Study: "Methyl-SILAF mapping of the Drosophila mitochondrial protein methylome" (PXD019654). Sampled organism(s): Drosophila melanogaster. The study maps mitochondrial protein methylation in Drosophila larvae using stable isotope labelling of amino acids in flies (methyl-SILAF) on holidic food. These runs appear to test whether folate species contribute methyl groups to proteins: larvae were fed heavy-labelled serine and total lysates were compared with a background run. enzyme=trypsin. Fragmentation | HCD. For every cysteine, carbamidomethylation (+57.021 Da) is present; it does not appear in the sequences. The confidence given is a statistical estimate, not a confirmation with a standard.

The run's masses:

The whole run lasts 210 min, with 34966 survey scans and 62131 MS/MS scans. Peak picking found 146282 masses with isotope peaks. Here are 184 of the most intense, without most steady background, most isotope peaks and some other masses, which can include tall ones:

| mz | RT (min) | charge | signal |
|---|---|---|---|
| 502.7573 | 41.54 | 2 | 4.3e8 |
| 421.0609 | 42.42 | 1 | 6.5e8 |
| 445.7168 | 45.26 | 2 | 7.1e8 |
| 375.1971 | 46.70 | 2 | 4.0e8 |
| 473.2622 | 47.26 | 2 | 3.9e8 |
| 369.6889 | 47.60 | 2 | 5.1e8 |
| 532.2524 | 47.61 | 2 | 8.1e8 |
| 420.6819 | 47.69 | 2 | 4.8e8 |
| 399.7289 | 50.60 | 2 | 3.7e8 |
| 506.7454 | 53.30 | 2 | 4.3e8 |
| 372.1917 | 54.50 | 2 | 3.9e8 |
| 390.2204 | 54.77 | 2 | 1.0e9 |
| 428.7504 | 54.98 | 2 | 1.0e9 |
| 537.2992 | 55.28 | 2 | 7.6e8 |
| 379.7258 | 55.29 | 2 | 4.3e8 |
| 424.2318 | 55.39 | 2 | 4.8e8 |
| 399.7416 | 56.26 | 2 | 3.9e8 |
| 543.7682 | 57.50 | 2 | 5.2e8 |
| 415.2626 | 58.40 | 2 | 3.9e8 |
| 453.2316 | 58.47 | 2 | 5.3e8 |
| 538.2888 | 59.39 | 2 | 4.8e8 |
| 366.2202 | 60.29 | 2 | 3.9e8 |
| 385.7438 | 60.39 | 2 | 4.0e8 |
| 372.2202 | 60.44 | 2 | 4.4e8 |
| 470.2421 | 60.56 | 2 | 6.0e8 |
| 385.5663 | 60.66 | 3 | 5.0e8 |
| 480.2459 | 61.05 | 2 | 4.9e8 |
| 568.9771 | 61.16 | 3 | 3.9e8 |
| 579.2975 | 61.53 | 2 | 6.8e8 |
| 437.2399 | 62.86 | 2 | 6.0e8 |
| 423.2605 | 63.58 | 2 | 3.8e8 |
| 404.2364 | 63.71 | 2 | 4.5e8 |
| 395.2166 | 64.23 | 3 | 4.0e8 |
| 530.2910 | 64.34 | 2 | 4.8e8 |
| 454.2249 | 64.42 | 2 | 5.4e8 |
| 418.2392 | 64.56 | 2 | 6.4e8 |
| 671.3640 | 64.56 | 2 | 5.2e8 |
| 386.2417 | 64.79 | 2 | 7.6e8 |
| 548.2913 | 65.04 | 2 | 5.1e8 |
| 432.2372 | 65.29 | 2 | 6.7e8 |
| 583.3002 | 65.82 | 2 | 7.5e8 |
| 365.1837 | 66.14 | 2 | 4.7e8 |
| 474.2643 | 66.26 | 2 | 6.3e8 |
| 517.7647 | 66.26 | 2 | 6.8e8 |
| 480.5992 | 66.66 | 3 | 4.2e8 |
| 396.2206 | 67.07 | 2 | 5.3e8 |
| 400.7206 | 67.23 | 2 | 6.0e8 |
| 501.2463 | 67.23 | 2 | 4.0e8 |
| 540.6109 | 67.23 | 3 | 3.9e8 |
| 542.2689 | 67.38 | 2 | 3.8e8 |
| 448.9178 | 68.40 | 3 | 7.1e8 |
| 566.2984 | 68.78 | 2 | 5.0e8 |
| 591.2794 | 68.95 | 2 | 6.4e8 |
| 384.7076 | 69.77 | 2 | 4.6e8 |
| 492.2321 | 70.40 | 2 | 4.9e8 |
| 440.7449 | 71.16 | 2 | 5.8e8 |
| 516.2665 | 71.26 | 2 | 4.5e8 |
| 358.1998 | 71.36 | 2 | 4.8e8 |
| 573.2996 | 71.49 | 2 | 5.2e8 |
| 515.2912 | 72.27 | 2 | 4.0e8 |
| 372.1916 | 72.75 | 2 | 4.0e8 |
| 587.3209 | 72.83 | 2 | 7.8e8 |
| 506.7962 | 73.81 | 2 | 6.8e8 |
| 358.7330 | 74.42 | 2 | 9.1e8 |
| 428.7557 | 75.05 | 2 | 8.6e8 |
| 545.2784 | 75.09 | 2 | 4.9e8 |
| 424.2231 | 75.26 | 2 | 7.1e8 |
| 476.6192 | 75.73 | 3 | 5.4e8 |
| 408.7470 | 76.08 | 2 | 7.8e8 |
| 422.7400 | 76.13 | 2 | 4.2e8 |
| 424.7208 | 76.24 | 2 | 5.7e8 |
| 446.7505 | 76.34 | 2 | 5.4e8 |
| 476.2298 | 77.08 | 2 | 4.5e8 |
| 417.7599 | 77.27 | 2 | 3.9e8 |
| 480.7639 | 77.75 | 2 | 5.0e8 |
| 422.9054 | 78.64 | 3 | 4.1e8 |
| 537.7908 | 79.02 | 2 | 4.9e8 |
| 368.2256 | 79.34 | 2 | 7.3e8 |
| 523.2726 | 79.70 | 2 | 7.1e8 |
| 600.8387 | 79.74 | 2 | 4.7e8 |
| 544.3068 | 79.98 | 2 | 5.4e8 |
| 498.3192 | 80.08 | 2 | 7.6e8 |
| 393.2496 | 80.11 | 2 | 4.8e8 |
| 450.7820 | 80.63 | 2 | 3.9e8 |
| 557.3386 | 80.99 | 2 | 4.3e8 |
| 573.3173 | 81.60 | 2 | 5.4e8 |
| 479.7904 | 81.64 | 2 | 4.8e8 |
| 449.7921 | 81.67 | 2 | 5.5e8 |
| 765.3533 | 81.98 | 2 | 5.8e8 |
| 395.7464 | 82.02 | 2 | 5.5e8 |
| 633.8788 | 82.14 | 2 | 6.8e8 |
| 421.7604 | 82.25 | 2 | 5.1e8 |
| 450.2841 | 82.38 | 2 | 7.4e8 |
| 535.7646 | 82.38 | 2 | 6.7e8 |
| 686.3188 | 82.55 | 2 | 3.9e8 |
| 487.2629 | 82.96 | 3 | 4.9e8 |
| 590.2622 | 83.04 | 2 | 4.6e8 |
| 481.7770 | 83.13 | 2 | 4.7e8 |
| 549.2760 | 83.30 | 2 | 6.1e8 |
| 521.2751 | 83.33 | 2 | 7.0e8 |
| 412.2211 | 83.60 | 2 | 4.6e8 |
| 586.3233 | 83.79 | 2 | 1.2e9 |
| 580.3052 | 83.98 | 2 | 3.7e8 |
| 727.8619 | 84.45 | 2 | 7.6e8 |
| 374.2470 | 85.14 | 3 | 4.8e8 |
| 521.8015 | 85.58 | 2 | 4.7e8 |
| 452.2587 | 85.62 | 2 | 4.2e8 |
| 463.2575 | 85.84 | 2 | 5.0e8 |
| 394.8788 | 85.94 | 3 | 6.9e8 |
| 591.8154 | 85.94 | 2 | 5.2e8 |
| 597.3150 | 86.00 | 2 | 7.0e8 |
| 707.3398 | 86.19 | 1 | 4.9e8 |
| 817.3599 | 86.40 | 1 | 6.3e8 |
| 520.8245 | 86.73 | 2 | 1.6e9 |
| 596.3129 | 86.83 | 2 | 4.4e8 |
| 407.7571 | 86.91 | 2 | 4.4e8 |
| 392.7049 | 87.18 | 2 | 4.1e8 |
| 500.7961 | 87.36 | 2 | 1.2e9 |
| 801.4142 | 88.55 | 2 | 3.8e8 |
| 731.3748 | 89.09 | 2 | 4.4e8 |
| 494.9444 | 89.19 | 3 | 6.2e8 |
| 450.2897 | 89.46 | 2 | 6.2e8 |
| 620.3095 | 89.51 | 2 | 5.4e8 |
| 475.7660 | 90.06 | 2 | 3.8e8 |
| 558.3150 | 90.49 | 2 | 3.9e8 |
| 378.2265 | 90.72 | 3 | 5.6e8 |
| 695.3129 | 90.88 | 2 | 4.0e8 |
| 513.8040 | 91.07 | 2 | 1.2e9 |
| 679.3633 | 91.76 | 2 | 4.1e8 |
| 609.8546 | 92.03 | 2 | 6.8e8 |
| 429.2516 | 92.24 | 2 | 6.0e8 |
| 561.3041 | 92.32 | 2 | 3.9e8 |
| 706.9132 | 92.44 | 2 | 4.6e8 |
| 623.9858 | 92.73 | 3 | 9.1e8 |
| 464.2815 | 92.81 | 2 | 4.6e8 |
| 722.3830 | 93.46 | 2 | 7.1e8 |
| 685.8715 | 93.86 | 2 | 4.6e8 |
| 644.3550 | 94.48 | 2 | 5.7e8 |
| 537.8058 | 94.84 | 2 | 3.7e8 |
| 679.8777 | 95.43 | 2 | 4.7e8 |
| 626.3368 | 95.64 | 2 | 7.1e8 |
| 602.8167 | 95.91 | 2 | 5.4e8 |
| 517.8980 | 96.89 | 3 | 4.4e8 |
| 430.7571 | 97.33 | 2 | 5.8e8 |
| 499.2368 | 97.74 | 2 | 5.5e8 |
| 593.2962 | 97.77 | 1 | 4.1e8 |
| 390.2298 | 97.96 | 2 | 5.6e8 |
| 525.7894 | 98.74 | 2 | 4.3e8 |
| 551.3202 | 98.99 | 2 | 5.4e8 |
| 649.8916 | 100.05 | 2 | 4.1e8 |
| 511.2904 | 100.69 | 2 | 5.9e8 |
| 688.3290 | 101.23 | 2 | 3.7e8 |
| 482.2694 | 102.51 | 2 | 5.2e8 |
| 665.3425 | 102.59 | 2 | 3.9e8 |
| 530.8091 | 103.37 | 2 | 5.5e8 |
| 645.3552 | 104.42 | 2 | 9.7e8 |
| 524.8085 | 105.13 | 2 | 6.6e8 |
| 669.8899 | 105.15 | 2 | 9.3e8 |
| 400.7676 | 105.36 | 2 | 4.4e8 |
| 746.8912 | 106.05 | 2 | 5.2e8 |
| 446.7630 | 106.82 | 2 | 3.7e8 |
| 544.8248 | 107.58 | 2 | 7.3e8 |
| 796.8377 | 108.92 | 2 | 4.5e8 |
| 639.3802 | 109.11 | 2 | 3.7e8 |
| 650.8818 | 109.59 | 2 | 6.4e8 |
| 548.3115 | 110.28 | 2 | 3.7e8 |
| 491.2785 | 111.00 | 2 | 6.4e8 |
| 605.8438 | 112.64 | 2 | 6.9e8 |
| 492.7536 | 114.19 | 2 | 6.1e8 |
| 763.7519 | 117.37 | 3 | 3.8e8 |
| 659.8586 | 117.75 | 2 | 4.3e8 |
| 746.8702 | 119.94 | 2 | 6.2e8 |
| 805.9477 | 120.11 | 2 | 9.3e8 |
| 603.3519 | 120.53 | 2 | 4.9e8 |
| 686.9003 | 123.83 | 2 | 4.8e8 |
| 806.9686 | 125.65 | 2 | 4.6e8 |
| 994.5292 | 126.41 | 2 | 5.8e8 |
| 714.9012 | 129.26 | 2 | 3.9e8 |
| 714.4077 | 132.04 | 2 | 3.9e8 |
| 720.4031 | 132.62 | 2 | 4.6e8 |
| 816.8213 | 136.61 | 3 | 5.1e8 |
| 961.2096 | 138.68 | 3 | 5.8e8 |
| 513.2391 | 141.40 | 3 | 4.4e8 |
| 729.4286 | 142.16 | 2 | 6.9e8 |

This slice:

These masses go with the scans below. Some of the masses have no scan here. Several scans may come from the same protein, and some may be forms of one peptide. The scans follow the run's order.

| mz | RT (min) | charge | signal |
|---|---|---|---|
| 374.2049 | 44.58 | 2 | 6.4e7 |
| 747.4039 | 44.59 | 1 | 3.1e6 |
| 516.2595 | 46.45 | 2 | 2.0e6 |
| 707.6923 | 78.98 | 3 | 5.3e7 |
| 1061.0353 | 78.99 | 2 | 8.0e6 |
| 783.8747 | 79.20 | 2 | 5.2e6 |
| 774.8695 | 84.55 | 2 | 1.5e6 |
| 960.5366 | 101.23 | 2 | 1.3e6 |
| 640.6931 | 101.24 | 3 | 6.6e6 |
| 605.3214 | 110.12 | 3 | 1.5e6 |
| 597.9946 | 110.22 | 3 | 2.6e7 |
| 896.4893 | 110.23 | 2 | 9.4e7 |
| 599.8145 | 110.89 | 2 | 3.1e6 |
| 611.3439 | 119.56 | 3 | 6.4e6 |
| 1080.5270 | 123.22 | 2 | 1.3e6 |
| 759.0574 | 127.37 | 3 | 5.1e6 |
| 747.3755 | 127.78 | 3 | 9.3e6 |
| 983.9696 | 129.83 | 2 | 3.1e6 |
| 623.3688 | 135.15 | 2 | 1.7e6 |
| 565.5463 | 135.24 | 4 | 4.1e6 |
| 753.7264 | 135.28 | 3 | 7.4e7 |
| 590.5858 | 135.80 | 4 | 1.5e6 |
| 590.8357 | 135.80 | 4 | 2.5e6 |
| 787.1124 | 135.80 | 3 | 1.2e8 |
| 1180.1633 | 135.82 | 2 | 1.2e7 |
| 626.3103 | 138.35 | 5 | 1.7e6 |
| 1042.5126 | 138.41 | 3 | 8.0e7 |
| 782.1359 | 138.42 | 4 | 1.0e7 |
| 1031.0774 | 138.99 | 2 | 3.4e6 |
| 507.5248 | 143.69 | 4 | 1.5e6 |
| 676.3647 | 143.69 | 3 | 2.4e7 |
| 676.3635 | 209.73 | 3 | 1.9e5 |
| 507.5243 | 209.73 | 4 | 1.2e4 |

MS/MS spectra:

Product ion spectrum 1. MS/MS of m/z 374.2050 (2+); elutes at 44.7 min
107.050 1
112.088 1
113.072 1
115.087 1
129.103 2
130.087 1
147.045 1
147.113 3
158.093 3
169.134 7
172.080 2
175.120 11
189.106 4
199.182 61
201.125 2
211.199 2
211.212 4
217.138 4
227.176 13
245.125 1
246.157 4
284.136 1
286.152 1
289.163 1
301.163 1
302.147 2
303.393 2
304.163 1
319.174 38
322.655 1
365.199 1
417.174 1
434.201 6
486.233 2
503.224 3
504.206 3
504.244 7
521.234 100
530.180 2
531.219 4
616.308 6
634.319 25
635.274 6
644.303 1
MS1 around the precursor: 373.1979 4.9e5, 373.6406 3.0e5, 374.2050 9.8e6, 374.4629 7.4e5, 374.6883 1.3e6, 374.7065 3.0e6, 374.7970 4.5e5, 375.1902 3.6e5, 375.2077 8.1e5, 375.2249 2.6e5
Peptide call: LLSDGSR
Assignment confidence: very strong
Source protein: fumarate hydratase (Fum1, Q8SXM1)
Annotation:
521.234  y5
199.182  a2
319.174  y3
634.319  y6
227.176  b2
175.120  y1
434.201  y4
616.308  y6-H2O
503.224  y5-H2O
158.093  y1-NH3
504.206  y5-NH3
302.147  y3-NH3
201.125  internal-LS
417.174  y4-NH3
365.199  prec-H2O(2+)
112.088  imm R-NH3
301.163  y3-H2O
245.125  y2-NH3

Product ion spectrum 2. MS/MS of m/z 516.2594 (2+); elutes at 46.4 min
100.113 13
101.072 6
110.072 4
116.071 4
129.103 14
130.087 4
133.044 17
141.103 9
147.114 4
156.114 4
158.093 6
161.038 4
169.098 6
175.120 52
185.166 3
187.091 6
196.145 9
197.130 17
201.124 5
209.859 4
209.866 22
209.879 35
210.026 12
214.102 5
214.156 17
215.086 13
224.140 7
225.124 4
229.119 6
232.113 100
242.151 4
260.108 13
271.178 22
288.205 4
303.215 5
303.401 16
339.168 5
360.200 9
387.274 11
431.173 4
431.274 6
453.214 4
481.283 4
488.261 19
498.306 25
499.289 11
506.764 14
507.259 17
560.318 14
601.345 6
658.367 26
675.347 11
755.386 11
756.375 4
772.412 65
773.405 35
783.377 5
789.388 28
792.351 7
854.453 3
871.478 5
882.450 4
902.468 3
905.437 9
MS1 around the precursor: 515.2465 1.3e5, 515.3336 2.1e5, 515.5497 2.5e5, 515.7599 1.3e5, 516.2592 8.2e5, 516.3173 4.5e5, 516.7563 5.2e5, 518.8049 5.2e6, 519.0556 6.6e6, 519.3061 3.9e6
Peptide call: CVNGIQANR
Assignment confidence: very strong
Source protein: fumarate hydratase (Fum1, Q8SXM1)
Annotation:
232.113  a2
772.412  y7
175.120  y1
658.367  y6
488.261  y4
214.156  internal-IQ-CO
133.044  a1
260.108  b2
755.386  y7-NH3
360.200  y3
158.093  y1-NH3
101.072  imm Q
601.345  y5
871.478  y8
242.151  internal-IQ
431.173  b4
854.453  y8-NH3

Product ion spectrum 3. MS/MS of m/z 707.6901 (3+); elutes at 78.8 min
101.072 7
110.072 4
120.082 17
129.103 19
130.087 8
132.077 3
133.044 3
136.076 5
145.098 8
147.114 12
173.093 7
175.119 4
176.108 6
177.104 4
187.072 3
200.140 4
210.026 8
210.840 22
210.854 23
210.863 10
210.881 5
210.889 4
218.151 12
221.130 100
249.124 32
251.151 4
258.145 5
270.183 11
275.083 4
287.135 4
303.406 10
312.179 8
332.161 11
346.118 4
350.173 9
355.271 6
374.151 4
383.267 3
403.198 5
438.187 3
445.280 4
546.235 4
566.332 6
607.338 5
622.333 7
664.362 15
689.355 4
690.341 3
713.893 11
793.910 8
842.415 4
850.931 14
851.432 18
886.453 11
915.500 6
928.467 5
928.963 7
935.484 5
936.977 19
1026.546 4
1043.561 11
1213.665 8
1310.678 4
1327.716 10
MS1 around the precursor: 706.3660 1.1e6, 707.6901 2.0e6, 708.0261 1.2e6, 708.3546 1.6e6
Peptide call: TFTANCVNGIQANRENIAK
Assignment confidence: very strong
Source protein: fumarate hydratase (Fum1, Q8SXM1)
Annotation:
221.130  a2
249.124  b2
129.103  y1-H2O
936.977  y17(2+)
851.432  y15(2+) M+1
120.082  imm F
664.362  y12(2+)
850.931  y15(2+)
147.114  y1
218.151  y2
1043.561  y9
713.893  y13(2+)
886.453  y16(2+)
332.161  b3-H2O
1327.716  y12
350.173  b3
130.087  y1-NH3
1213.665  y11
145.098  internal-TA-CO
793.910  y14(2+)
173.093  internal-TA
101.072  imm Q
928.963  y17-NH3(2+) M+1
915.500  y8
403.198  b4-H2O
928.467  y17-NH3(2+)
607.338  y11(2+)
200.140  y2-H2O
842.415  y15-NH3(2+)
374.151  internal-NCV
1310.678  y12-NH3
275.083  internal-NC
346.118  internal-ANC
445.280  y4
1026.546  y9-NH3
287.135  internal-TAN
133.044  imm C(cam)

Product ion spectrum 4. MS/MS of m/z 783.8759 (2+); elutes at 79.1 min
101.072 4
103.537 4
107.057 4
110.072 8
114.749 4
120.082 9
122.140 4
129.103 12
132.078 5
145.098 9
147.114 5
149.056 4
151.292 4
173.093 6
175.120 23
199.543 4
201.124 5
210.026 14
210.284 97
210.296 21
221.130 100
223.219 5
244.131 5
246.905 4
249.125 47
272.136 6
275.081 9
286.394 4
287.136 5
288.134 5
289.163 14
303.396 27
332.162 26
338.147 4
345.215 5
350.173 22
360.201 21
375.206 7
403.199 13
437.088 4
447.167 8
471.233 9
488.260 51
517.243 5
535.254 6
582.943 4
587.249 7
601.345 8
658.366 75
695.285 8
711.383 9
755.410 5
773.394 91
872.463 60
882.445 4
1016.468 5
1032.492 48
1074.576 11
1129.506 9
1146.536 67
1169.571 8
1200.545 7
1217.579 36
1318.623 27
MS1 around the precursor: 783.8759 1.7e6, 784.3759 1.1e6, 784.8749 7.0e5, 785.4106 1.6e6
Compared with scan 2, the neutral mass is about 535.23 Da heavier. Recurring here: scan 2's y1, y3, y4, y5 and y6.
Peptide call: TFTANCVN[Deamidated]GIQANR
Assignment confidence: very strong
Source protein: fumarate hydratase (Fum1, Q8SXM1)
Annotation:
221.130  a2
773.394  y7
658.366  y6
1146.536  y10
872.463  y8
488.260  y4
1032.492  y9
249.125  b2
1217.579  y11
1318.623  y12
332.162  b3-H2O
175.120  y1
350.173  b3
360.201  y3
289.163  y2
403.199  b4-H2O
145.098  internal-TA-CO
275.081  internal-NC
120.082  imm F
471.233  y4-NH3
1129.506  y10-NH3
601.345  y5
447.167  internal-TANC
695.285  b6
1200.545  y11-NH3
173.093  internal-TA
535.254  b5
272.136  y2-NH3
287.136  internal-TAN
517.243  b5-H2O
101.072  imm Q

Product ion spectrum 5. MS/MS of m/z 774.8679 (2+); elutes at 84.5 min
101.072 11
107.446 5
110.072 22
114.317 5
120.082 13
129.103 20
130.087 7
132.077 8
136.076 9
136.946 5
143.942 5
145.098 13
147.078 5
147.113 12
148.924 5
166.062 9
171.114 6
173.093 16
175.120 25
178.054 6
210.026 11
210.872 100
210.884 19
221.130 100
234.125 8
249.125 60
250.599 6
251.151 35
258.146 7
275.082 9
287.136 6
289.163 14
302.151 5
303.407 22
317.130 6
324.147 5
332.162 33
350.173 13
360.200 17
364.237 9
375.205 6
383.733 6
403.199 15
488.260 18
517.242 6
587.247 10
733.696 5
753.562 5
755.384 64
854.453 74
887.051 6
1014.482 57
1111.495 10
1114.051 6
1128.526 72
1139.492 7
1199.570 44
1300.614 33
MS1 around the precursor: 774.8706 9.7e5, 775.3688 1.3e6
Relative to scan 4, the neutral mass is about 18.02 Da lighter. The peaks in common include that scan's b2, b3, y1, y2, y3 and y4. Moved by the same mass: that scan's y7 to 755.384, y8 to 854.453, y9 to 1014.482, y10 to 1128.526, y11 to 1199.570.
Peptide call: TFTANCVN[Ammonia-loss]GIQANR
Assignment confidence: moderate
Source protein: fumarate hydratase (Fum1, Q8SXM1), if the peptide is right
Annotation:
221.130  a2
854.453  y8
1128.526  y10
755.384  y7
249.125  b2
1014.482  y9
1199.570  y11
332.162  b3-H2O
1300.614  y12
175.120  y1
488.260  y4
360.200  y3
173.093  internal-TA
403.199  b4-H2O
289.163  y2
145.098  internal-TA-CO
350.173  b3
120.082  imm F
101.072  imm Q
1111.495  y10-NH3
275.082  internal-NC
287.136  internal-TAN
517.242  b5-H2O
171.114  internal-GI

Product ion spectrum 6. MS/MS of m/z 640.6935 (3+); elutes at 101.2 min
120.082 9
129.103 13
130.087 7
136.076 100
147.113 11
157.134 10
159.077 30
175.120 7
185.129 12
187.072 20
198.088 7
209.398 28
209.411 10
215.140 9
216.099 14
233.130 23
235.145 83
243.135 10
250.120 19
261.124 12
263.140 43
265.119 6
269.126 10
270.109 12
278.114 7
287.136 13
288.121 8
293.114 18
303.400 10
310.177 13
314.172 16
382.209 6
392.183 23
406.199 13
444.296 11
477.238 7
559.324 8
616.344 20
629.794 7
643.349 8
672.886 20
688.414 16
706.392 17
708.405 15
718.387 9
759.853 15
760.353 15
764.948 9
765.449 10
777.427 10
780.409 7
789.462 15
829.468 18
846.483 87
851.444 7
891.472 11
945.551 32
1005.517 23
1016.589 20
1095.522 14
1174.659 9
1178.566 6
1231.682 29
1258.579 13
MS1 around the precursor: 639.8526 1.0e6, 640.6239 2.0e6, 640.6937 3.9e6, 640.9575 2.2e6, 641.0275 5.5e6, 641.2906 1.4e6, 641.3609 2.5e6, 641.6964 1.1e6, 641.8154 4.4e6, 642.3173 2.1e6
Peptide call: VYELALGGTAVGTGLNTRK
Assignment confidence: very strong
Source protein: fumarate hydratase (Fum1, Q8SXM1)
Annotation:
136.076  imm Y
846.483  y8
235.145  a2
263.140  b2
945.551  y9
159.077  internal-GT
1231.682  y13
392.183  b3
616.344  y13(2+)
672.886  y14(2+)
1016.589  y10
293.114  internal-YE
829.468  y17(2+)
688.414  y6
314.172  internal-ELA
708.405  y15(2+)
789.462  y7
216.099  internal-NT
129.103  y1-H2O
287.136  internal-GGTA
406.199  internal-YEL
185.129  internal-LA
147.113  y1
157.134  internal-LA-CO
765.449  y16(2+) M+1
243.135  internal-EL
215.140  internal-EL-CO
764.948  y16(2+)
1174.659  y12
559.324  y11(2+)
477.238  internal-YELA
198.088  internal-NT-H2O
130.087  y1-NH3
265.119  internal-YE-CO
Probable second peptide in the scan: DATNPYYDEAHSFVYK, charge 3, m/z 640.62; its peaks: b2 187.072, b3 288.121, y2 310.177, y5 643.349, y6 780.409, y7 851.444, y9 1095.522, y10 1258.579

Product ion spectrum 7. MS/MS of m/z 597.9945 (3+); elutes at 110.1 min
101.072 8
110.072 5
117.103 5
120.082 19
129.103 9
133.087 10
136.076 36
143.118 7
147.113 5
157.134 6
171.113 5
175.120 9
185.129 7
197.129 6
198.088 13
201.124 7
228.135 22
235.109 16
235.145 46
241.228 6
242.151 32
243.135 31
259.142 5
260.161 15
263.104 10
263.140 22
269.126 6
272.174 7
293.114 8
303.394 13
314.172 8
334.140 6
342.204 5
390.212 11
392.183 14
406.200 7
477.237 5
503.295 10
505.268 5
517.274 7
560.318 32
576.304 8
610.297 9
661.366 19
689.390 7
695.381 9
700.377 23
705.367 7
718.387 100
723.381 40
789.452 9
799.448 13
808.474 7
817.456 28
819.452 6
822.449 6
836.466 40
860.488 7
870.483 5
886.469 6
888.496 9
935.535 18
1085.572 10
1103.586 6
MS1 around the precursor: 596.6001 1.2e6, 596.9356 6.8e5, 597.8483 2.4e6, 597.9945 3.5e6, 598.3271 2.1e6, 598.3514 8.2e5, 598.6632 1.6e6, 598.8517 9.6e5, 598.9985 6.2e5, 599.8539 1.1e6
Relative to scan 6, the neutral mass is about 128.10 Da lighter. Shared peaks include scan 6's b2 and b3. Shifted by that mass: that scan's y6 to 560.318 (y5 here), y7 to 661.366 (y6 here), y8 to 718.387 (y7 here), y9 to 817.456 (y8 here), y10 to 888.496 (y9 here).
Peptide call: VYELALGGTAVGTGLNTR
Assignment confidence: very strong
Source protein: fumarate hydratase (Fum1, Q8SXM1)
Annotation:
718.387  y7
235.145  a2
136.076  imm Y
560.318  y5
242.151  internal-ALG
243.135  internal-EL
817.456  y8
700.377  y7-H2O
228.135  internal-LN
263.140  b2
661.366  y6
392.183  b3
799.448  y8-H2O
390.212  y3
1085.572  y12-H2O
503.295  y4
888.496  y9
175.120  y1
576.304  b5
293.114  internal-YE
314.172  internal-ELA
689.390  b6
143.118  internal-LG-CO
185.129  internal-LA
406.200  internal-YEL
1103.586  y12
886.469  b9-H2O
157.134  internal-LA-CO
477.237  internal-YELA
171.113  internal-LG
259.142  y2-NH3
870.483  y9-H2O
505.268  b4

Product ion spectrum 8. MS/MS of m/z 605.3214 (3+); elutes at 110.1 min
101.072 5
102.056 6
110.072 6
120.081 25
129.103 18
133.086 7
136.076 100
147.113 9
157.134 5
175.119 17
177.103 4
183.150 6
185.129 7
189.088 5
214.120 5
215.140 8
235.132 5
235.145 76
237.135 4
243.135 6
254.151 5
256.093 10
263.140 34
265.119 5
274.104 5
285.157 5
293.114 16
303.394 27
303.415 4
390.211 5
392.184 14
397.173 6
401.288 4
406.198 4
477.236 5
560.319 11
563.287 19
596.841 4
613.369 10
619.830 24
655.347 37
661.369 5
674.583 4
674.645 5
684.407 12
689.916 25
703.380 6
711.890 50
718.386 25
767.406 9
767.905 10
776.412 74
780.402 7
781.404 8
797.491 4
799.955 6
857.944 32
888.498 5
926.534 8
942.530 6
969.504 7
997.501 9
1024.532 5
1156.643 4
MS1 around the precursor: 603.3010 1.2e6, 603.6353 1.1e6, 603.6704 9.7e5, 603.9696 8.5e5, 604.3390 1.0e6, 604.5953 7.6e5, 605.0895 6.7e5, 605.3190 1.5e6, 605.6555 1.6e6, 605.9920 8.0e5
Peptide call: no peptide assigned

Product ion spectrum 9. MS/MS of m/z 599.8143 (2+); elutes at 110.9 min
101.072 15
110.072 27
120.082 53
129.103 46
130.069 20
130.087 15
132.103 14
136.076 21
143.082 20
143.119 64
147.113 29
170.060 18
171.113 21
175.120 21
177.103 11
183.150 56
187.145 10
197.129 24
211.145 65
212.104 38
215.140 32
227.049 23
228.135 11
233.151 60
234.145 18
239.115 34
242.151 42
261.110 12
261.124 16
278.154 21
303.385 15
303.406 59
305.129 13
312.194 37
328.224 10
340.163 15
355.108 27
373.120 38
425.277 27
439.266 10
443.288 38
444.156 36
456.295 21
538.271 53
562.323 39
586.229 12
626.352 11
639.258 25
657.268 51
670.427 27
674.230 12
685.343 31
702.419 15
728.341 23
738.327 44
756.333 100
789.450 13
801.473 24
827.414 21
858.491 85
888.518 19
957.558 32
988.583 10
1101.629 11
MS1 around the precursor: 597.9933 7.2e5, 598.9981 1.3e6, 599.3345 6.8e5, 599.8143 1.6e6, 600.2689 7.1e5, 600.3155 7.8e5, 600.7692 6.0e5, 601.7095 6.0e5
Peptide call: THTMDAVPLTL
Assignment confidence: very strong
Source protein: fumarate hydratase (Fum1, Q8SXM1)
Annotation:
756.333  b7
233.151  y2
657.268  b6
738.327  b7-H2O
443.288  y4
312.194  internal-PLT
239.115  b2
215.140  y2-H2O
110.072  imm H
425.277  y4-H2O
639.258  b6-H2O
728.341  a7
340.163  b3
132.103  y1
586.229  b5
328.224  y3-H2O

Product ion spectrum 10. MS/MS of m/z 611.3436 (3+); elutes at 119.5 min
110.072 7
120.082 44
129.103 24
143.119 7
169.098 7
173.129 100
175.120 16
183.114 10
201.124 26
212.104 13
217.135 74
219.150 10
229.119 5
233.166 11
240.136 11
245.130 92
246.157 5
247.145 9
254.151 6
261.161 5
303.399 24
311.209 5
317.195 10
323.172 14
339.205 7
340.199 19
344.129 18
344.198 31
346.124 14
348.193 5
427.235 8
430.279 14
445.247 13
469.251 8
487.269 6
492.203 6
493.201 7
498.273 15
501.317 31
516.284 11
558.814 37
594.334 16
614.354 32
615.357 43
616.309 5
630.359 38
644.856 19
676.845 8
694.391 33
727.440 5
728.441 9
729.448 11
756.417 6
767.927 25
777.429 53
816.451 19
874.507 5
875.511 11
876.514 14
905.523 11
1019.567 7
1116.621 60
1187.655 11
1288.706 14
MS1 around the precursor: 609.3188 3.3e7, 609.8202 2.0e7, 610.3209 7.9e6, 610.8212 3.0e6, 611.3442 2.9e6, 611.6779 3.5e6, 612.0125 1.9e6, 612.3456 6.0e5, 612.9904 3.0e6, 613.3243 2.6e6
Peptide call: SLPFVTAPNKFEALAAR
Assignment confidence: very strong
Source protein: fumarate hydratase (Fum1, Q8SXM1)
Annotation:
173.129  a2
245.130  internal-PF
217.135  internal-PF-CO
1116.621  y10
777.429  y7
120.082  imm F
630.359  y6
558.814  y10(2+)
694.391  y13(2+)
501.317  y5
344.198  internal-PFV
201.124  b2
767.927  y14(2+)
340.199  internal-PNK
644.856  y12(2+)
816.451  y15(2+)
175.120  y1
594.334  y11(2+)
1288.706  y12
430.279  y4
445.247  b4
212.104  internal-PN
516.284  internal-PFVTA
1187.655  y11
905.523  y8
219.150  internal-FV-CO
183.114  b2-H2O
317.195  y3
247.145  internal-FV
427.235  b4-H2O
169.098  internal-AP
1019.567  y9
487.269  internal-PNKF
246.157  y2
616.309  internal-PNKFE
348.193  internal-FVT

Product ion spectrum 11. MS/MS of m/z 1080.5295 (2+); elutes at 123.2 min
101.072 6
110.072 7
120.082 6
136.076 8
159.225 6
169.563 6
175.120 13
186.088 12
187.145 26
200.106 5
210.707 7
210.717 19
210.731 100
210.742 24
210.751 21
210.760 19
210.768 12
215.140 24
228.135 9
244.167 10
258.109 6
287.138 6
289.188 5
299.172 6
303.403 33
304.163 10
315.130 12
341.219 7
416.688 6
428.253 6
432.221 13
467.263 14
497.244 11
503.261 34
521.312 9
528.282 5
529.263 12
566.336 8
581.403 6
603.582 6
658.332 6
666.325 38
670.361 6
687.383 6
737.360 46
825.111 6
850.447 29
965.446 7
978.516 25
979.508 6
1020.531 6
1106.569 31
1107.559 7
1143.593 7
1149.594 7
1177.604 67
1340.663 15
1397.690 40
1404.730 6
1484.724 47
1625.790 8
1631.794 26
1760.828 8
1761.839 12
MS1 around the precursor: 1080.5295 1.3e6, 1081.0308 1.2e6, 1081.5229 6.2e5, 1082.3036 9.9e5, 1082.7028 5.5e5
Peptide call: TLGQEFSGYAQQLAYAQER
Assignment confidence: very strong
Source protein: fumarate hydratase (Fum1, Q8SXM1)
Annotation:
1177.604  y10
1484.724  y13
737.360  y6
1397.690  y12
666.325  y5
503.261  y4
1106.569  y9
850.447  y7
187.145  a2
1631.794  y14
978.516  y8
215.140  b2
1340.663  y11
432.221  y3
175.120  y1
315.130  internal-GQE
186.088  internal-GQ
1761.839  y15 M+1
529.263  b5
244.167  a3
304.163  y2
136.076  imm Y
1760.828  y15
965.446  b9-H2O
287.138  y2-NH3
299.172  internal-LGQ
258.109  internal-QE
120.082  imm F
101.072  imm Q
200.106  internal-AQ

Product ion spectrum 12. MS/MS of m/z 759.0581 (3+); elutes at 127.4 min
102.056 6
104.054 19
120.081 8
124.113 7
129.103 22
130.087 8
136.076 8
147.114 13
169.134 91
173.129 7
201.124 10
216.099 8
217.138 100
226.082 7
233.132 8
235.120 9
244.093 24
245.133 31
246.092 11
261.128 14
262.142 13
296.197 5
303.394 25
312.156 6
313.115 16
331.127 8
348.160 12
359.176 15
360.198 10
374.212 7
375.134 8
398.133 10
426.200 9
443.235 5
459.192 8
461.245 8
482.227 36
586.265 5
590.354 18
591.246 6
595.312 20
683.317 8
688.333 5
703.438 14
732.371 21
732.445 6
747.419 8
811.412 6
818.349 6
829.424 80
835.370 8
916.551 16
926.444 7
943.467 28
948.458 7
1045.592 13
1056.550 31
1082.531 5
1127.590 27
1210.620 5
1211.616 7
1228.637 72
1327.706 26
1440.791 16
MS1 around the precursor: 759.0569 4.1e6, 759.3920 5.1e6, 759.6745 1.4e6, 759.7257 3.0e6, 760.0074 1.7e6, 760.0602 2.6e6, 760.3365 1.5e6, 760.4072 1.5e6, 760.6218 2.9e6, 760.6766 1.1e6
Peptide call: IMNESLM[Oxidation]LVTALNPHIGYDK
Assignment confidence: strong
Other possibilities: IM[Oxidation]NESLMLVTALNPHIGYDK - very weak
Source protein: fumarate hydratase (Fum1, Q8SXM1)
Annotation, assuming the first:
217.138  a2
829.424  y7
1228.637  y11
482.227  y4
1056.550  y9
245.133  b2
943.467  y8
1127.590  y10
1327.706  y12
244.093  internal-NE
129.103  y1-H2O
732.371  y6
595.312  y5
104.054  imm M
1440.791  y13
313.115  internal-NES-H2O
359.176  b3
261.128  internal-LM[Oxidation]
147.114  y1
262.142  y2
348.160  internal-SLM[Oxidation]
246.092  internal-MN
360.198  internal-M[Oxidation]LV
201.124  internal-SL
235.120  internal-PH
461.245  internal-SLM[Oxidation]L
835.370  b7
375.134  internal-MNE
136.076  imm Y
130.087  y1-NH3
683.317  internal-PHIGYD
216.099  internal-NE-CO
331.127  internal-NES
233.132  internal-LM[Oxidation]-CO
948.458  b8
226.082  internal-NE-H2O
374.212  internal-LM[Oxidation]L
926.444  y8-NH3
1211.616  y11-NH3
173.129  internal-SL-CO
102.056  imm E
811.412  y7-H2O
818.349  b7-NH3
688.333  b6
1210.620  y11-H2O

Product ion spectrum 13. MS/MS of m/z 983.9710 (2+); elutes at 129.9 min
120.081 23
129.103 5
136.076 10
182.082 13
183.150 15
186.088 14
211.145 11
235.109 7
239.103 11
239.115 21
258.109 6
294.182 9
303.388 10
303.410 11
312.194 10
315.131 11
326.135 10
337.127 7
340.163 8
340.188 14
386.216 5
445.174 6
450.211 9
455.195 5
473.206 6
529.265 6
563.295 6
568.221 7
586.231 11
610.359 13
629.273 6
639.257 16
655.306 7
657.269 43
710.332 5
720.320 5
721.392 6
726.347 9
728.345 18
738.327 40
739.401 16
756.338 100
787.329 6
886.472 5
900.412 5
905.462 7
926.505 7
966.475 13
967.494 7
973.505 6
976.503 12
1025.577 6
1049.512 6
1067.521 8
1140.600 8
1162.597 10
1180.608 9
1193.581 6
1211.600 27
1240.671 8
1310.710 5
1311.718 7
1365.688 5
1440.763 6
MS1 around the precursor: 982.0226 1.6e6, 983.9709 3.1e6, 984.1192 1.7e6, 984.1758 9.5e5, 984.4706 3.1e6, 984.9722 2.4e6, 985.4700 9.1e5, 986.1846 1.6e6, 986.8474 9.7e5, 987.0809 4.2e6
Relative to scan 9, the neutral mass is about 768.31 Da heavier. The peaks in common include scan 9's b2, b3, b5, b6 and b7. Moved by the same mass: scan 9's y1 to 900.412 (y8 here), y4 to 1211.600 (y11 here).
Peptide call: THTMDAVPLTLGQEFSGY
Assignment confidence: very strong
Source protein: fumarate hydratase (Fum1, Q8SXM1)
Annotation:
756.338  b7
657.269  b6
738.327  b7-H2O
1211.600  y11
120.081  imm F
239.115  b2
728.345  a7
639.257  b6-H2O
183.150  internal-PL-CO
186.088  internal-GQ
182.082  y1
610.359  internal-PLTLGQ
966.475  b9
211.145  internal-PL
315.131  internal-GQE
239.103  y2
586.231  b5
136.076  imm Y
1162.597  b11-H2O
326.135  y3
312.194  internal-PLT
1180.608  b11
294.182  internal-PLT-H2O
340.163  b3
1067.521  b10
235.109  internal-FS
568.221  b5-H2O
1193.581  y11-H2O
473.206  y4
1049.512  b10-H2O
787.329  y7
258.109  internal-QE
629.273  a6
455.195  y4-H2O
1365.688  b13
900.412  y8

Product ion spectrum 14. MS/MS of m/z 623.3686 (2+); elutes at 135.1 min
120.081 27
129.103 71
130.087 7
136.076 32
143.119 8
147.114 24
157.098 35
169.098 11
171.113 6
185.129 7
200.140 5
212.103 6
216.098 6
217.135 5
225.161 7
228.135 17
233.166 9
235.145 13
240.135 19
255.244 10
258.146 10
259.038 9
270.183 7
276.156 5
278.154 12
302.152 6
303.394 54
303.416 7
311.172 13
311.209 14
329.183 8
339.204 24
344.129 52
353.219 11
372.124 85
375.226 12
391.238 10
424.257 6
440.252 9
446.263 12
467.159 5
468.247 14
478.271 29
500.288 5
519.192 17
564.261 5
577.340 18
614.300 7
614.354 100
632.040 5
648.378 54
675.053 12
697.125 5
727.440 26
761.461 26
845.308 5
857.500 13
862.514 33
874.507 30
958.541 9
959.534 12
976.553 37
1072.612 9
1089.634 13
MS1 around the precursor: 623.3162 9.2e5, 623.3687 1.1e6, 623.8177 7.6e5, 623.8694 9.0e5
Peptide call: GVLNTIAVSLMK
Assignment confidence: very strong
Source protein: fumarate hydratase (Fum1, Q8SXM1)
Annotation:
129.103  a2
648.378  y6
976.553  y9
157.098  b2
862.514  y8
478.271  y4
761.461  y7
147.114  y1
240.135  internal-AVS-H2O
577.340  y5
228.135  internal-LN
468.247  b5-NH3
1089.634  y10
311.172  internal-LNT-H2O
278.154  y2
959.534  y9-NH3
391.238  y3
258.146  internal-AVS
1072.612  y10-NH3
958.541  y9-H2O
329.183  internal-LNT
143.119  internal-AV-CO
130.087  y1-NH3
270.183  b3
185.129  internal-IA
216.098  internal-NT
171.113  internal-AV
200.140  internal-LN-CO

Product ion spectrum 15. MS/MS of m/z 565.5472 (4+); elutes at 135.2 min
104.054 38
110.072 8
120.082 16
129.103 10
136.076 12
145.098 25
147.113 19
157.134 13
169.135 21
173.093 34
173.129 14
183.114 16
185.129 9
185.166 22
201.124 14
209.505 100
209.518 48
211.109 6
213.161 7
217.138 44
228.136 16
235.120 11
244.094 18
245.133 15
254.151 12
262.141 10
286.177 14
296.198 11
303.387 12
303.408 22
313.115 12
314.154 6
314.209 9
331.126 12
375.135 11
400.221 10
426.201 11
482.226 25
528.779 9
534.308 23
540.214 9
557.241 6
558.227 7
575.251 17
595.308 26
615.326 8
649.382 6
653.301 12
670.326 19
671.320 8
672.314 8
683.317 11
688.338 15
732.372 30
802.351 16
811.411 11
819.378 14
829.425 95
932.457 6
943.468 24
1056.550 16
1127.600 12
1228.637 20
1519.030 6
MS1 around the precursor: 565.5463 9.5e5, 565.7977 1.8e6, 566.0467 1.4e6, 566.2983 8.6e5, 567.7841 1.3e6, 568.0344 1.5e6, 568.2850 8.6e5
Compared with scan 12, this peptide measures about 15.99 Da lighter. Shared peaks include scan 12's y2, y4, y5, y6, y7, y8, y9 and y11. Shifted by that mass: that scan's b7 to 819.378, b8 to 932.457.
Peptide call: IMNESLMLVTALNPHIGYDK
Assignment confidence: very strong
Source protein: fumarate hydratase (Fum1, Q8SXM1)
Annotation:
829.425  y7
217.138  a2
104.054  imm M
173.093  internal-TA
732.372  y6
595.308  y5
145.098  internal-TA-CO
482.226  y4
943.468  y8
185.166  internal-LV-CO
1228.637  y11
670.326  b6-H2O
147.113  y1
244.094  internal-NE
575.251  b5
1056.550  y9
802.351  b7-NH3
228.136  internal-LN
183.114  internal-SL-H2O
245.133  b2
688.338  b6
819.378  b7
173.129  internal-SL-CO
201.124  internal-SL
286.177  internal-TAL
157.134  internal-AL-CO
313.115  internal-NES-H2O
136.076  imm Y
331.126  internal-NES
683.317  internal-PHIGYD
296.198  internal-LVT-H2O
811.411  y7-H2O
375.135  internal-MNE
235.120  internal-PH
129.103  y1-H2O
262.141  y2
400.221  internal-TALN
528.779  y9(2+)
314.209  internal-LVT
185.129  internal-AL
110.072  imm H
213.161  internal-LV
558.227  b5-NH3
932.457  b8
557.241  b5-H2O

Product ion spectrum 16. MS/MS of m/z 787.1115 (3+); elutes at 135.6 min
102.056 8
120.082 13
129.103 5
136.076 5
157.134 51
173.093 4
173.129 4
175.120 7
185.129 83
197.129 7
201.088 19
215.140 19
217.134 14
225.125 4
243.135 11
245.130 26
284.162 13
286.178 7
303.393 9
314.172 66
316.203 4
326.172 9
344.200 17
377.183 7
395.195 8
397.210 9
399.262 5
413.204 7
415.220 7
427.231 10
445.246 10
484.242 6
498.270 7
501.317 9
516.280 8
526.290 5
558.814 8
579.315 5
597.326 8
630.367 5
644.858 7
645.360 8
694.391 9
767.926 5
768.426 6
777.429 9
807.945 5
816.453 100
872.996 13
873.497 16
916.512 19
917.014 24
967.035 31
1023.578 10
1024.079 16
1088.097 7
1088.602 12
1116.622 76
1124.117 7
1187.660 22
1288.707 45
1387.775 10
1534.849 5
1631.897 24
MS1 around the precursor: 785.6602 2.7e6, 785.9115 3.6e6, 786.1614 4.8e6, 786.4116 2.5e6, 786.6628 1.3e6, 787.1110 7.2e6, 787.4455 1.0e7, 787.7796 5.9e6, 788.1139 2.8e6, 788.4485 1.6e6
Relative to scan 10, this peptide measures about 527.30 Da heavier. The peaks in common include that scan's y10, y10(2+), y11, y12, y12(2+), y13(2+), y14(2+) and y15(2+).
Peptide call: IAELTSLPFVTAPNKFEALAAR
Assignment confidence: very strong
Source protein: fumarate hydratase (Fum1, Q8SXM1)
Annotation:
816.453  y15(2+)
185.129  b2
1116.622  y10
314.172  b3
157.134  a2
1288.707  y12
967.035  y18(2+)
245.130  internal-PF
917.014  y17(2+) M+1
1631.897  y15
1187.660  y11
916.512  y17(2+)
201.088  internal-AE
215.140  internal-LT
344.200  internal-PFV
873.497  y16(2+) M+1
1024.079  y19(2+) M+1
217.134  internal-PF-CO
872.996  y16(2+)
120.082  imm F
1088.602  y20(2+) M+1
243.135  internal-EL
445.246  internal-SLPF
1387.775  y13
1023.578  y19(2+)
694.391  y13(2+)
501.317  y5
777.429  y7
645.360  y12(2+) M+1
558.814  y10(2+)
516.280  internal-PFVTA
597.326  b6-H2O
102.056  imm E
415.220  internal-AELT
197.129  internal-LT-H2O
175.120  y1
286.178  a3
1088.097  y20(2+)
644.858  y12(2+)
768.426  y14(2+) M+1
807.945  y15-NH3(2+)
1534.849  y14
767.926  y14(2+)
630.367  y6
225.125  internal-EL-H2O
173.093  internal-TA

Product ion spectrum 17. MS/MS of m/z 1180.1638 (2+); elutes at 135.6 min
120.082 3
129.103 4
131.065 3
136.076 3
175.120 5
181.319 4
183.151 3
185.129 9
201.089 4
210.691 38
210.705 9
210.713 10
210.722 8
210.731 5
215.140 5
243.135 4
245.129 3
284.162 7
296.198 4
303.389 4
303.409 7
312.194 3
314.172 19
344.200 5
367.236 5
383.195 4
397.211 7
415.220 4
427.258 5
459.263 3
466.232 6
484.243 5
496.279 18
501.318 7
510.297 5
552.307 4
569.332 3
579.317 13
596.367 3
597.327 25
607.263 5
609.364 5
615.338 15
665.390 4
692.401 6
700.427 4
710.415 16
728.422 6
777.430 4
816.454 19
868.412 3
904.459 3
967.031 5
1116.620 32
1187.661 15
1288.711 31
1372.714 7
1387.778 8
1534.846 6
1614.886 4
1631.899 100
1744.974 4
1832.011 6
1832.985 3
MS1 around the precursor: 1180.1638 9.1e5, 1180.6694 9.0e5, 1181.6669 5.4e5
Same neutral mass as scan 16, at another charge and at about the same time. The peaks in common include scan 16's y10, y11, y12, y13, y14, y15, y15(2+) and y18(2+).
Peptide call: IAELTSLPFVTAPNKFEALAAR
Assignment confidence: very strong
Source protein: fumarate hydratase (Fum1, Q8SXM1)
Annotation:
1631.899  y15
1116.620  y10
1288.711  y12
597.327  b6-H2O
314.172  b3
816.454  y15(2+)
710.415  b7-H2O
1187.661  y11
615.338  b6
185.129  b2
1387.778  y13
501.318  y5
1534.846  y14
1832.011  y17
728.422  b7
175.120  y1
967.031  y18(2+)
215.140  internal-LT
427.258  b4
510.297  b5-H2O
344.200  internal-PFV
777.430  y7
415.220  internal-AELT
700.427  a7
201.089  internal-AE
243.135  internal-EL
1744.974  y16
1614.886  y15-NH3
120.082  imm F
245.129  internal-PF

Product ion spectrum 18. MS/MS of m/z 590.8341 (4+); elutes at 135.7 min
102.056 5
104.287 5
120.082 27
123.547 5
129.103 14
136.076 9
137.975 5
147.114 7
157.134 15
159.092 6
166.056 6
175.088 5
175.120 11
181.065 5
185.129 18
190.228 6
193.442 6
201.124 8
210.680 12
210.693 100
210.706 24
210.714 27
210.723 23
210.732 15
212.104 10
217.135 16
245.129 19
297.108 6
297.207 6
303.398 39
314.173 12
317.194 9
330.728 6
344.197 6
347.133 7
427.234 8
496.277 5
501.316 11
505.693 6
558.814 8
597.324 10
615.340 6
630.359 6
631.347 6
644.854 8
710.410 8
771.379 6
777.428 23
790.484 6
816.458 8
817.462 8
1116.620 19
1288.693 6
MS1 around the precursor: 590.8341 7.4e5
Peptide call: IAELTSLPFVTAPNKFEALAAR via the M+1 peak
Assignment confidence: very strong
Source protein: fumarate hydratase (Fum1, Q8SXM1)
Annotation:
120.082  imm F
777.428  y7
1116.620  y10
185.129  b2
157.134  a2
314.173  b3
175.120  y1
501.316  y5
597.324  b6-H2O
317.194  y3
558.814  y10(2+)
710.410  b7-H2O
816.458  y15(2+)
644.854  y12(2+)
630.359  y6
615.340  b6
344.197  internal-PFV
102.056  imm E

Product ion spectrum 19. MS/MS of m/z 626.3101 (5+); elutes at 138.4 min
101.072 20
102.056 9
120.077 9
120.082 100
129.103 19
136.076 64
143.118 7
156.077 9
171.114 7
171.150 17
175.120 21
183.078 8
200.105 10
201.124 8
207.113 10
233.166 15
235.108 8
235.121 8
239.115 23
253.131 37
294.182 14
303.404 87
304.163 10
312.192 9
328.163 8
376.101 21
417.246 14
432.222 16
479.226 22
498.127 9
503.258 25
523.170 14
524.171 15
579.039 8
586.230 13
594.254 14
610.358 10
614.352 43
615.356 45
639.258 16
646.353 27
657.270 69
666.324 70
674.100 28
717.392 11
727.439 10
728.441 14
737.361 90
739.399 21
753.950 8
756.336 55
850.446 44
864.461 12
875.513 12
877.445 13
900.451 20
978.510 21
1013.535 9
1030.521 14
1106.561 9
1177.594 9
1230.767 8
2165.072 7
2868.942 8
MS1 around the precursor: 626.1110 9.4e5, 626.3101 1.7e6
Peptide call: THTMDAVPLTLGQEFSGYAQQLAYAQER via the M+2 peak
Assignment confidence: very strong
Source protein: fumarate hydratase (Fum1, Q8SXM1)
Annotation:
120.082  imm F
737.361  y6
666.324  y5
657.270  b6
136.076  imm Y
756.336  b7
850.446  y7
503.258  y4
239.115  b2
175.120  y1
978.510  y8
101.072  imm Q
639.258  b6-H2O
432.222  y3
294.182  internal-PLT-H2O
586.230  b5
610.358  internal-PLTLGQ
304.163  y2
207.113  internal-FS-CO
200.105  internal-AQ
102.056  imm E
1177.594  y10
1106.561  y9
312.192  internal-PLT
328.163  internal-AQQ
235.108  internal-FS
143.118  internal-AV-CO
171.114  internal-AV

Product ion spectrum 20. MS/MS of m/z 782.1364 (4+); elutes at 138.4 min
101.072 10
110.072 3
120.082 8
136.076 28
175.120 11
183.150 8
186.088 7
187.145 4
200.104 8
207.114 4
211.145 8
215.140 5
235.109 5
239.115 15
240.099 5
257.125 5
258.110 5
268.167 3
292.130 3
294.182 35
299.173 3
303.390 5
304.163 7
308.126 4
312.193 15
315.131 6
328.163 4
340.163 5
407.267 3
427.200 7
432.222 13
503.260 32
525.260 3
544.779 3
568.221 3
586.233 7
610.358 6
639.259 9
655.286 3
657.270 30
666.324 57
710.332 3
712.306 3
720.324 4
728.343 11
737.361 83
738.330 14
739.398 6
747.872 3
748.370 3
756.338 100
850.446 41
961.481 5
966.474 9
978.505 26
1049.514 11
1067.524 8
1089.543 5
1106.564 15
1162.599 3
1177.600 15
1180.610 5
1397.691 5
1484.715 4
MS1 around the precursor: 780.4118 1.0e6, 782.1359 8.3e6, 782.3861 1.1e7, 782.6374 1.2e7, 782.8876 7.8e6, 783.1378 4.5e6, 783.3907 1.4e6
Against scan 11, the neutral mass is about 965.47 Da heavier. The peaks in common include that scan's y5, y6, y7, y8, y9, y10, y12 and y13. Moved by the same mass: that scan's b2 to 1180.610 (b11 here).
Peptide call: THTMDAVPLTLGQEFSGYAQQLAYAQER
Assignment confidence: very strong
Source protein: fumarate hydratase (Fum1, Q8SXM1)
Annotation:
756.338  b7
737.361  y6
666.324  y5
850.446  y7
294.182  internal-PLT-H2O
503.260  y4
657.270  b6
136.076  imm Y
978.505  y8
1177.600  y10
239.115  b2
1106.564  y9
312.193  internal-PLT
738.330  b7-H2O
432.222  y3
175.120  y1
1049.514  b10-H2O
728.343  a7
101.072  imm Q
966.474  b9
639.259  b6-H2O
211.145  internal-PL
183.150  internal-PL-CO
1067.524  b10
120.082  imm F
200.104  internal-AQ
427.200  b8(2+)
186.088  internal-GQ
304.163  y2
586.233  b5
610.358  internal-PLTLGQ
315.131  internal-GQE
961.481  y8-NH3
1180.610  b11
257.125  internal-QQ
1089.543  y9-NH3
1397.691  y12
215.140  internal-LT
235.109  internal-FS
340.163  b3
240.099  internal-QE-H2O
258.110  internal-QE
308.126  internal-SGY
328.163  internal-AQQ
1484.715  y13
187.145  internal-LT-CO
207.114  internal-FS-CO
110.072  imm H
544.779  y9-H2O(2+)
292.130  internal-FSG
568.221  b5-H2O
525.260  b10-H2O(2+)
268.167  internal-AVP
299.173  internal-LGQ
748.370  b14(2+) M+1
1162.599  b11-H2O
747.872  b14(2+)

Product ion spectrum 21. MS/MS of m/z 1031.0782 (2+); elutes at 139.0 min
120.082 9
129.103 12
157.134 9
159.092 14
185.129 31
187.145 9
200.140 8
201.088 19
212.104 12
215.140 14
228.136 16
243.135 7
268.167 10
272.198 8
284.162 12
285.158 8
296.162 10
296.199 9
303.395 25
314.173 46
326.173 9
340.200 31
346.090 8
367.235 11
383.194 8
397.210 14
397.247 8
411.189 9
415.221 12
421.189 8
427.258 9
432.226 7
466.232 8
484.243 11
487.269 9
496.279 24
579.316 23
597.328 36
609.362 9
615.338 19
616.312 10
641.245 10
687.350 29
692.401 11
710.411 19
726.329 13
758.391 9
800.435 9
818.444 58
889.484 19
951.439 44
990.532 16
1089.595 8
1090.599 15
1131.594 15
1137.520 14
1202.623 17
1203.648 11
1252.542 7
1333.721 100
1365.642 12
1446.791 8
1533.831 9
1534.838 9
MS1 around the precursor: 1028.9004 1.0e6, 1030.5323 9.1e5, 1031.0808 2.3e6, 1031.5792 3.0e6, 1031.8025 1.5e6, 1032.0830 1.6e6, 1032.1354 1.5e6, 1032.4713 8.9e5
Relative to scan 16, this peptide measures about 298.17 Da lighter. The peaks in common include that scan's b2 and b3. Shifted by that mass: that scan's y10 to 818.444 (y7 here), y11 to 889.484 (y8 here), y12 to 990.532 (y9 here), y13 to 1089.595 (y10 here), y15 to 1333.721 (y12 here).
Peptide call: IAELTSLPFVTAPNKFEAL
Assignment confidence: very strong
Source protein: fumarate hydratase (Fum1, Q8SXM1)
Annotation:
1333.721  y12
818.444  y7
314.173  b3
597.328  b6-H2O
340.200  internal-PNK
185.129  b2
687.350  internal-PNKFEA
710.411  b7-H2O
889.484  y8
201.088  internal-AE
615.338  b6
990.532  y9
215.140  internal-LT
415.221  internal-AELT
212.104  internal-PN
616.312  internal-PNKFE
296.162  b3-H2O
427.258  b4
800.435  y7-H2O
187.145  internal-LT-CO
120.082  imm F
157.134  a2
1534.838  y14 M+1
1533.831  y14
487.269  internal-PNKF
1089.595  y10
243.135  internal-EL

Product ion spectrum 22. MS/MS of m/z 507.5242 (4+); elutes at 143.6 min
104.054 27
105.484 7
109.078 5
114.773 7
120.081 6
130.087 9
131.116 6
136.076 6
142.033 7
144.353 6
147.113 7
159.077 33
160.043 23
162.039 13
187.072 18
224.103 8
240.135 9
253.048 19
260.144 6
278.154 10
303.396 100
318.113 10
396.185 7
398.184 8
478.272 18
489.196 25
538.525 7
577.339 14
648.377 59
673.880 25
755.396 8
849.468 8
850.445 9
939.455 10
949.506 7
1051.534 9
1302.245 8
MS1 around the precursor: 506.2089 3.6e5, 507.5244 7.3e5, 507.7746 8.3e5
Relative to scan 14, this peptide measures about 781.35 Da heavier. Shared peaks include that scan's y1, y2, y4, y5 and y6. Shifted by that mass: scan 14's b3 to 1051.534 (b10 here).
Peptide call: DAMVEVHGVLNTIAVSLMK
Assignment confidence: strong
Source protein: fumarate hydratase (Fum1, Q8SXM1)
Annotation:
648.377  y6
159.077  a2
104.054  imm M
478.272  y4
187.072  b2
577.339  y5
278.154  y2
318.113  b3
1051.534  b10
130.087  y1-NH3
147.113  y1
260.144  y2-H2O

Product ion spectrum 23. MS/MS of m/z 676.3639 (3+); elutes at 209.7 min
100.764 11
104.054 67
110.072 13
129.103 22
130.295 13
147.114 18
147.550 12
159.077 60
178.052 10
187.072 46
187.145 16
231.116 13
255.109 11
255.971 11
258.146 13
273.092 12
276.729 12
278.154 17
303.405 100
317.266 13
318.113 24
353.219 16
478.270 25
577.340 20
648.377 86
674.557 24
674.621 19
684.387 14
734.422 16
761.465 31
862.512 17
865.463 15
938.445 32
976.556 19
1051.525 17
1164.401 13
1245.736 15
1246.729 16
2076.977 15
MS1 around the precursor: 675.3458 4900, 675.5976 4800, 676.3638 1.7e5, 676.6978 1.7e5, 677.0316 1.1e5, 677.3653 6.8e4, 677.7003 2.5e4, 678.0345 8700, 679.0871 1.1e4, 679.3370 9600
Same neutral mass as scan 22, at another charge, but 66 min later. Shared peaks include that scan's b2, b3, b10, y1, y2, y4, y5 and y6.
Peptide call: DAMVEVHGVLNTIAVSLMK
Assignment confidence: very strong
Source protein: fumarate hydratase (Fum1, Q8SXM1)
Annotation:
648.377  y6
104.054  imm M
159.077  a2
187.072  b2
938.445  b9
761.465  y7
478.270  y4
318.113  b3
129.103  y1-H2O
577.340  y5
976.556  y9
147.114  y1
278.154  y2
1051.525  b10
862.512  y8
1246.729  y12 M+1
1245.736  y12
258.146  internal-AVS
231.116  internal-MV
110.072  imm H

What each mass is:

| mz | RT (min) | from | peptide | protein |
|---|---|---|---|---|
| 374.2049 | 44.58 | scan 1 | LLSDGSR | Fum1 |
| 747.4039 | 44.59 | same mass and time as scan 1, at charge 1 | LLSDGSR | Fum1 |
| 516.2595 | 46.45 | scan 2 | CVNGIQANR | Fum1 |
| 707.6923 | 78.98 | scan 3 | TFTANCVNGIQANRENIAK | Fum1 |
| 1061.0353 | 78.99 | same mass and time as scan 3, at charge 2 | TFTANCVNGIQANRENIAK | Fum1 |
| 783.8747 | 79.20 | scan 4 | TFTANCVN[Deamidated]GIQANR | Fum1 |
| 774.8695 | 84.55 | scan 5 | TFTANCVN[Ammonia-loss]GIQANR (uncertain) | Fum1, if the peptide is right |
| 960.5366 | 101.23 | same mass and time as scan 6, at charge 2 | VYELALGGTAVGTGLNTRK | Fum1 |
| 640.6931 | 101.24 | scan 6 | VYELALGGTAVGTGLNTRK | Fum1 |
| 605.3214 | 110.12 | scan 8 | not assigned | - |
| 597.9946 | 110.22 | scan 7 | VYELALGGTAVGTGLNTR | Fum1 |
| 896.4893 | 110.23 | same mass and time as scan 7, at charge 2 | VYELALGGTAVGTGLNTR | Fum1 |
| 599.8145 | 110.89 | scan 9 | THTMDAVPLTL | Fum1 |
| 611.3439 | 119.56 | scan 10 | SLPFVTAPNKFEALAAR | Fum1 |
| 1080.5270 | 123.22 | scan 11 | TLGQEFSGYAQQLAYAQER | Fum1 |
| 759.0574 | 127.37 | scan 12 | IMNESLM[Oxidation]LVTALNPHIGYDK (site uncertain) | Fum1 |
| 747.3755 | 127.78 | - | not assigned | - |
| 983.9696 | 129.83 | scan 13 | THTMDAVPLTLGQEFSGY | Fum1 |
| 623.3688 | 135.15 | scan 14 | GVLNTIAVSLMK | Fum1 |
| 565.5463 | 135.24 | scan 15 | IMNESLMLVTALNPHIGYDK | Fum1 |
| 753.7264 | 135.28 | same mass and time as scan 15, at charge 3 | IMNESLMLVTALNPHIGYDK | Fum1 |
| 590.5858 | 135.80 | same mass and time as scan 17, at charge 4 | IAELTSLPFVTAPNKFEALAAR | Fum1 |
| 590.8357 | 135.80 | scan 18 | IAELTSLPFVTAPNKFEALAAR via the M+1 peak | Fum1 |
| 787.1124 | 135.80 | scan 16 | IAELTSLPFVTAPNKFEALAAR | Fum1 |
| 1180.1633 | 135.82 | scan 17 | IAELTSLPFVTAPNKFEALAAR | Fum1 |
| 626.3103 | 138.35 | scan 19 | THTMDAVPLTLGQEFSGYAQQLAYAQER via the M+2 peak | Fum1 |
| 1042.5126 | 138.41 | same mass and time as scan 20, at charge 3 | THTMDAVPLTLGQEFSGYAQQLAYAQER | Fum1 |
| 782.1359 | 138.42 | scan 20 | THTMDAVPLTLGQEFSGYAQQLAYAQER | Fum1 |
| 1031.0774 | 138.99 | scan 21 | IAELTSLPFVTAPNKFEAL | Fum1 |
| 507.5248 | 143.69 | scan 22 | DAMVEVHGVLNTIAVSLMK | Fum1 |
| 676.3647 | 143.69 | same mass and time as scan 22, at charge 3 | DAMVEVHGVLNTIAVSLMK | Fum1 |
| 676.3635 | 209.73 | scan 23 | DAMVEVHGVLNTIAVSLMK | Fum1 |
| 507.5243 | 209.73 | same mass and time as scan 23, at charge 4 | DAMVEVHGVLNTIAVSLMK | Fum1 |

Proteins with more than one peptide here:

- Scans 1, 2, 3, 4, 6, 7, 9, 10, 11, 12, 13, 14, 15, 16, 17, 18, 19, 20, 21, 22 and 23: 16 peptides of fumarate hydratase (Fum1, Q8SXM1). These scans cover residues 219-246, 254-272, 282-322 and 407-452 of its 495 residues. Scan 5 may belong here too.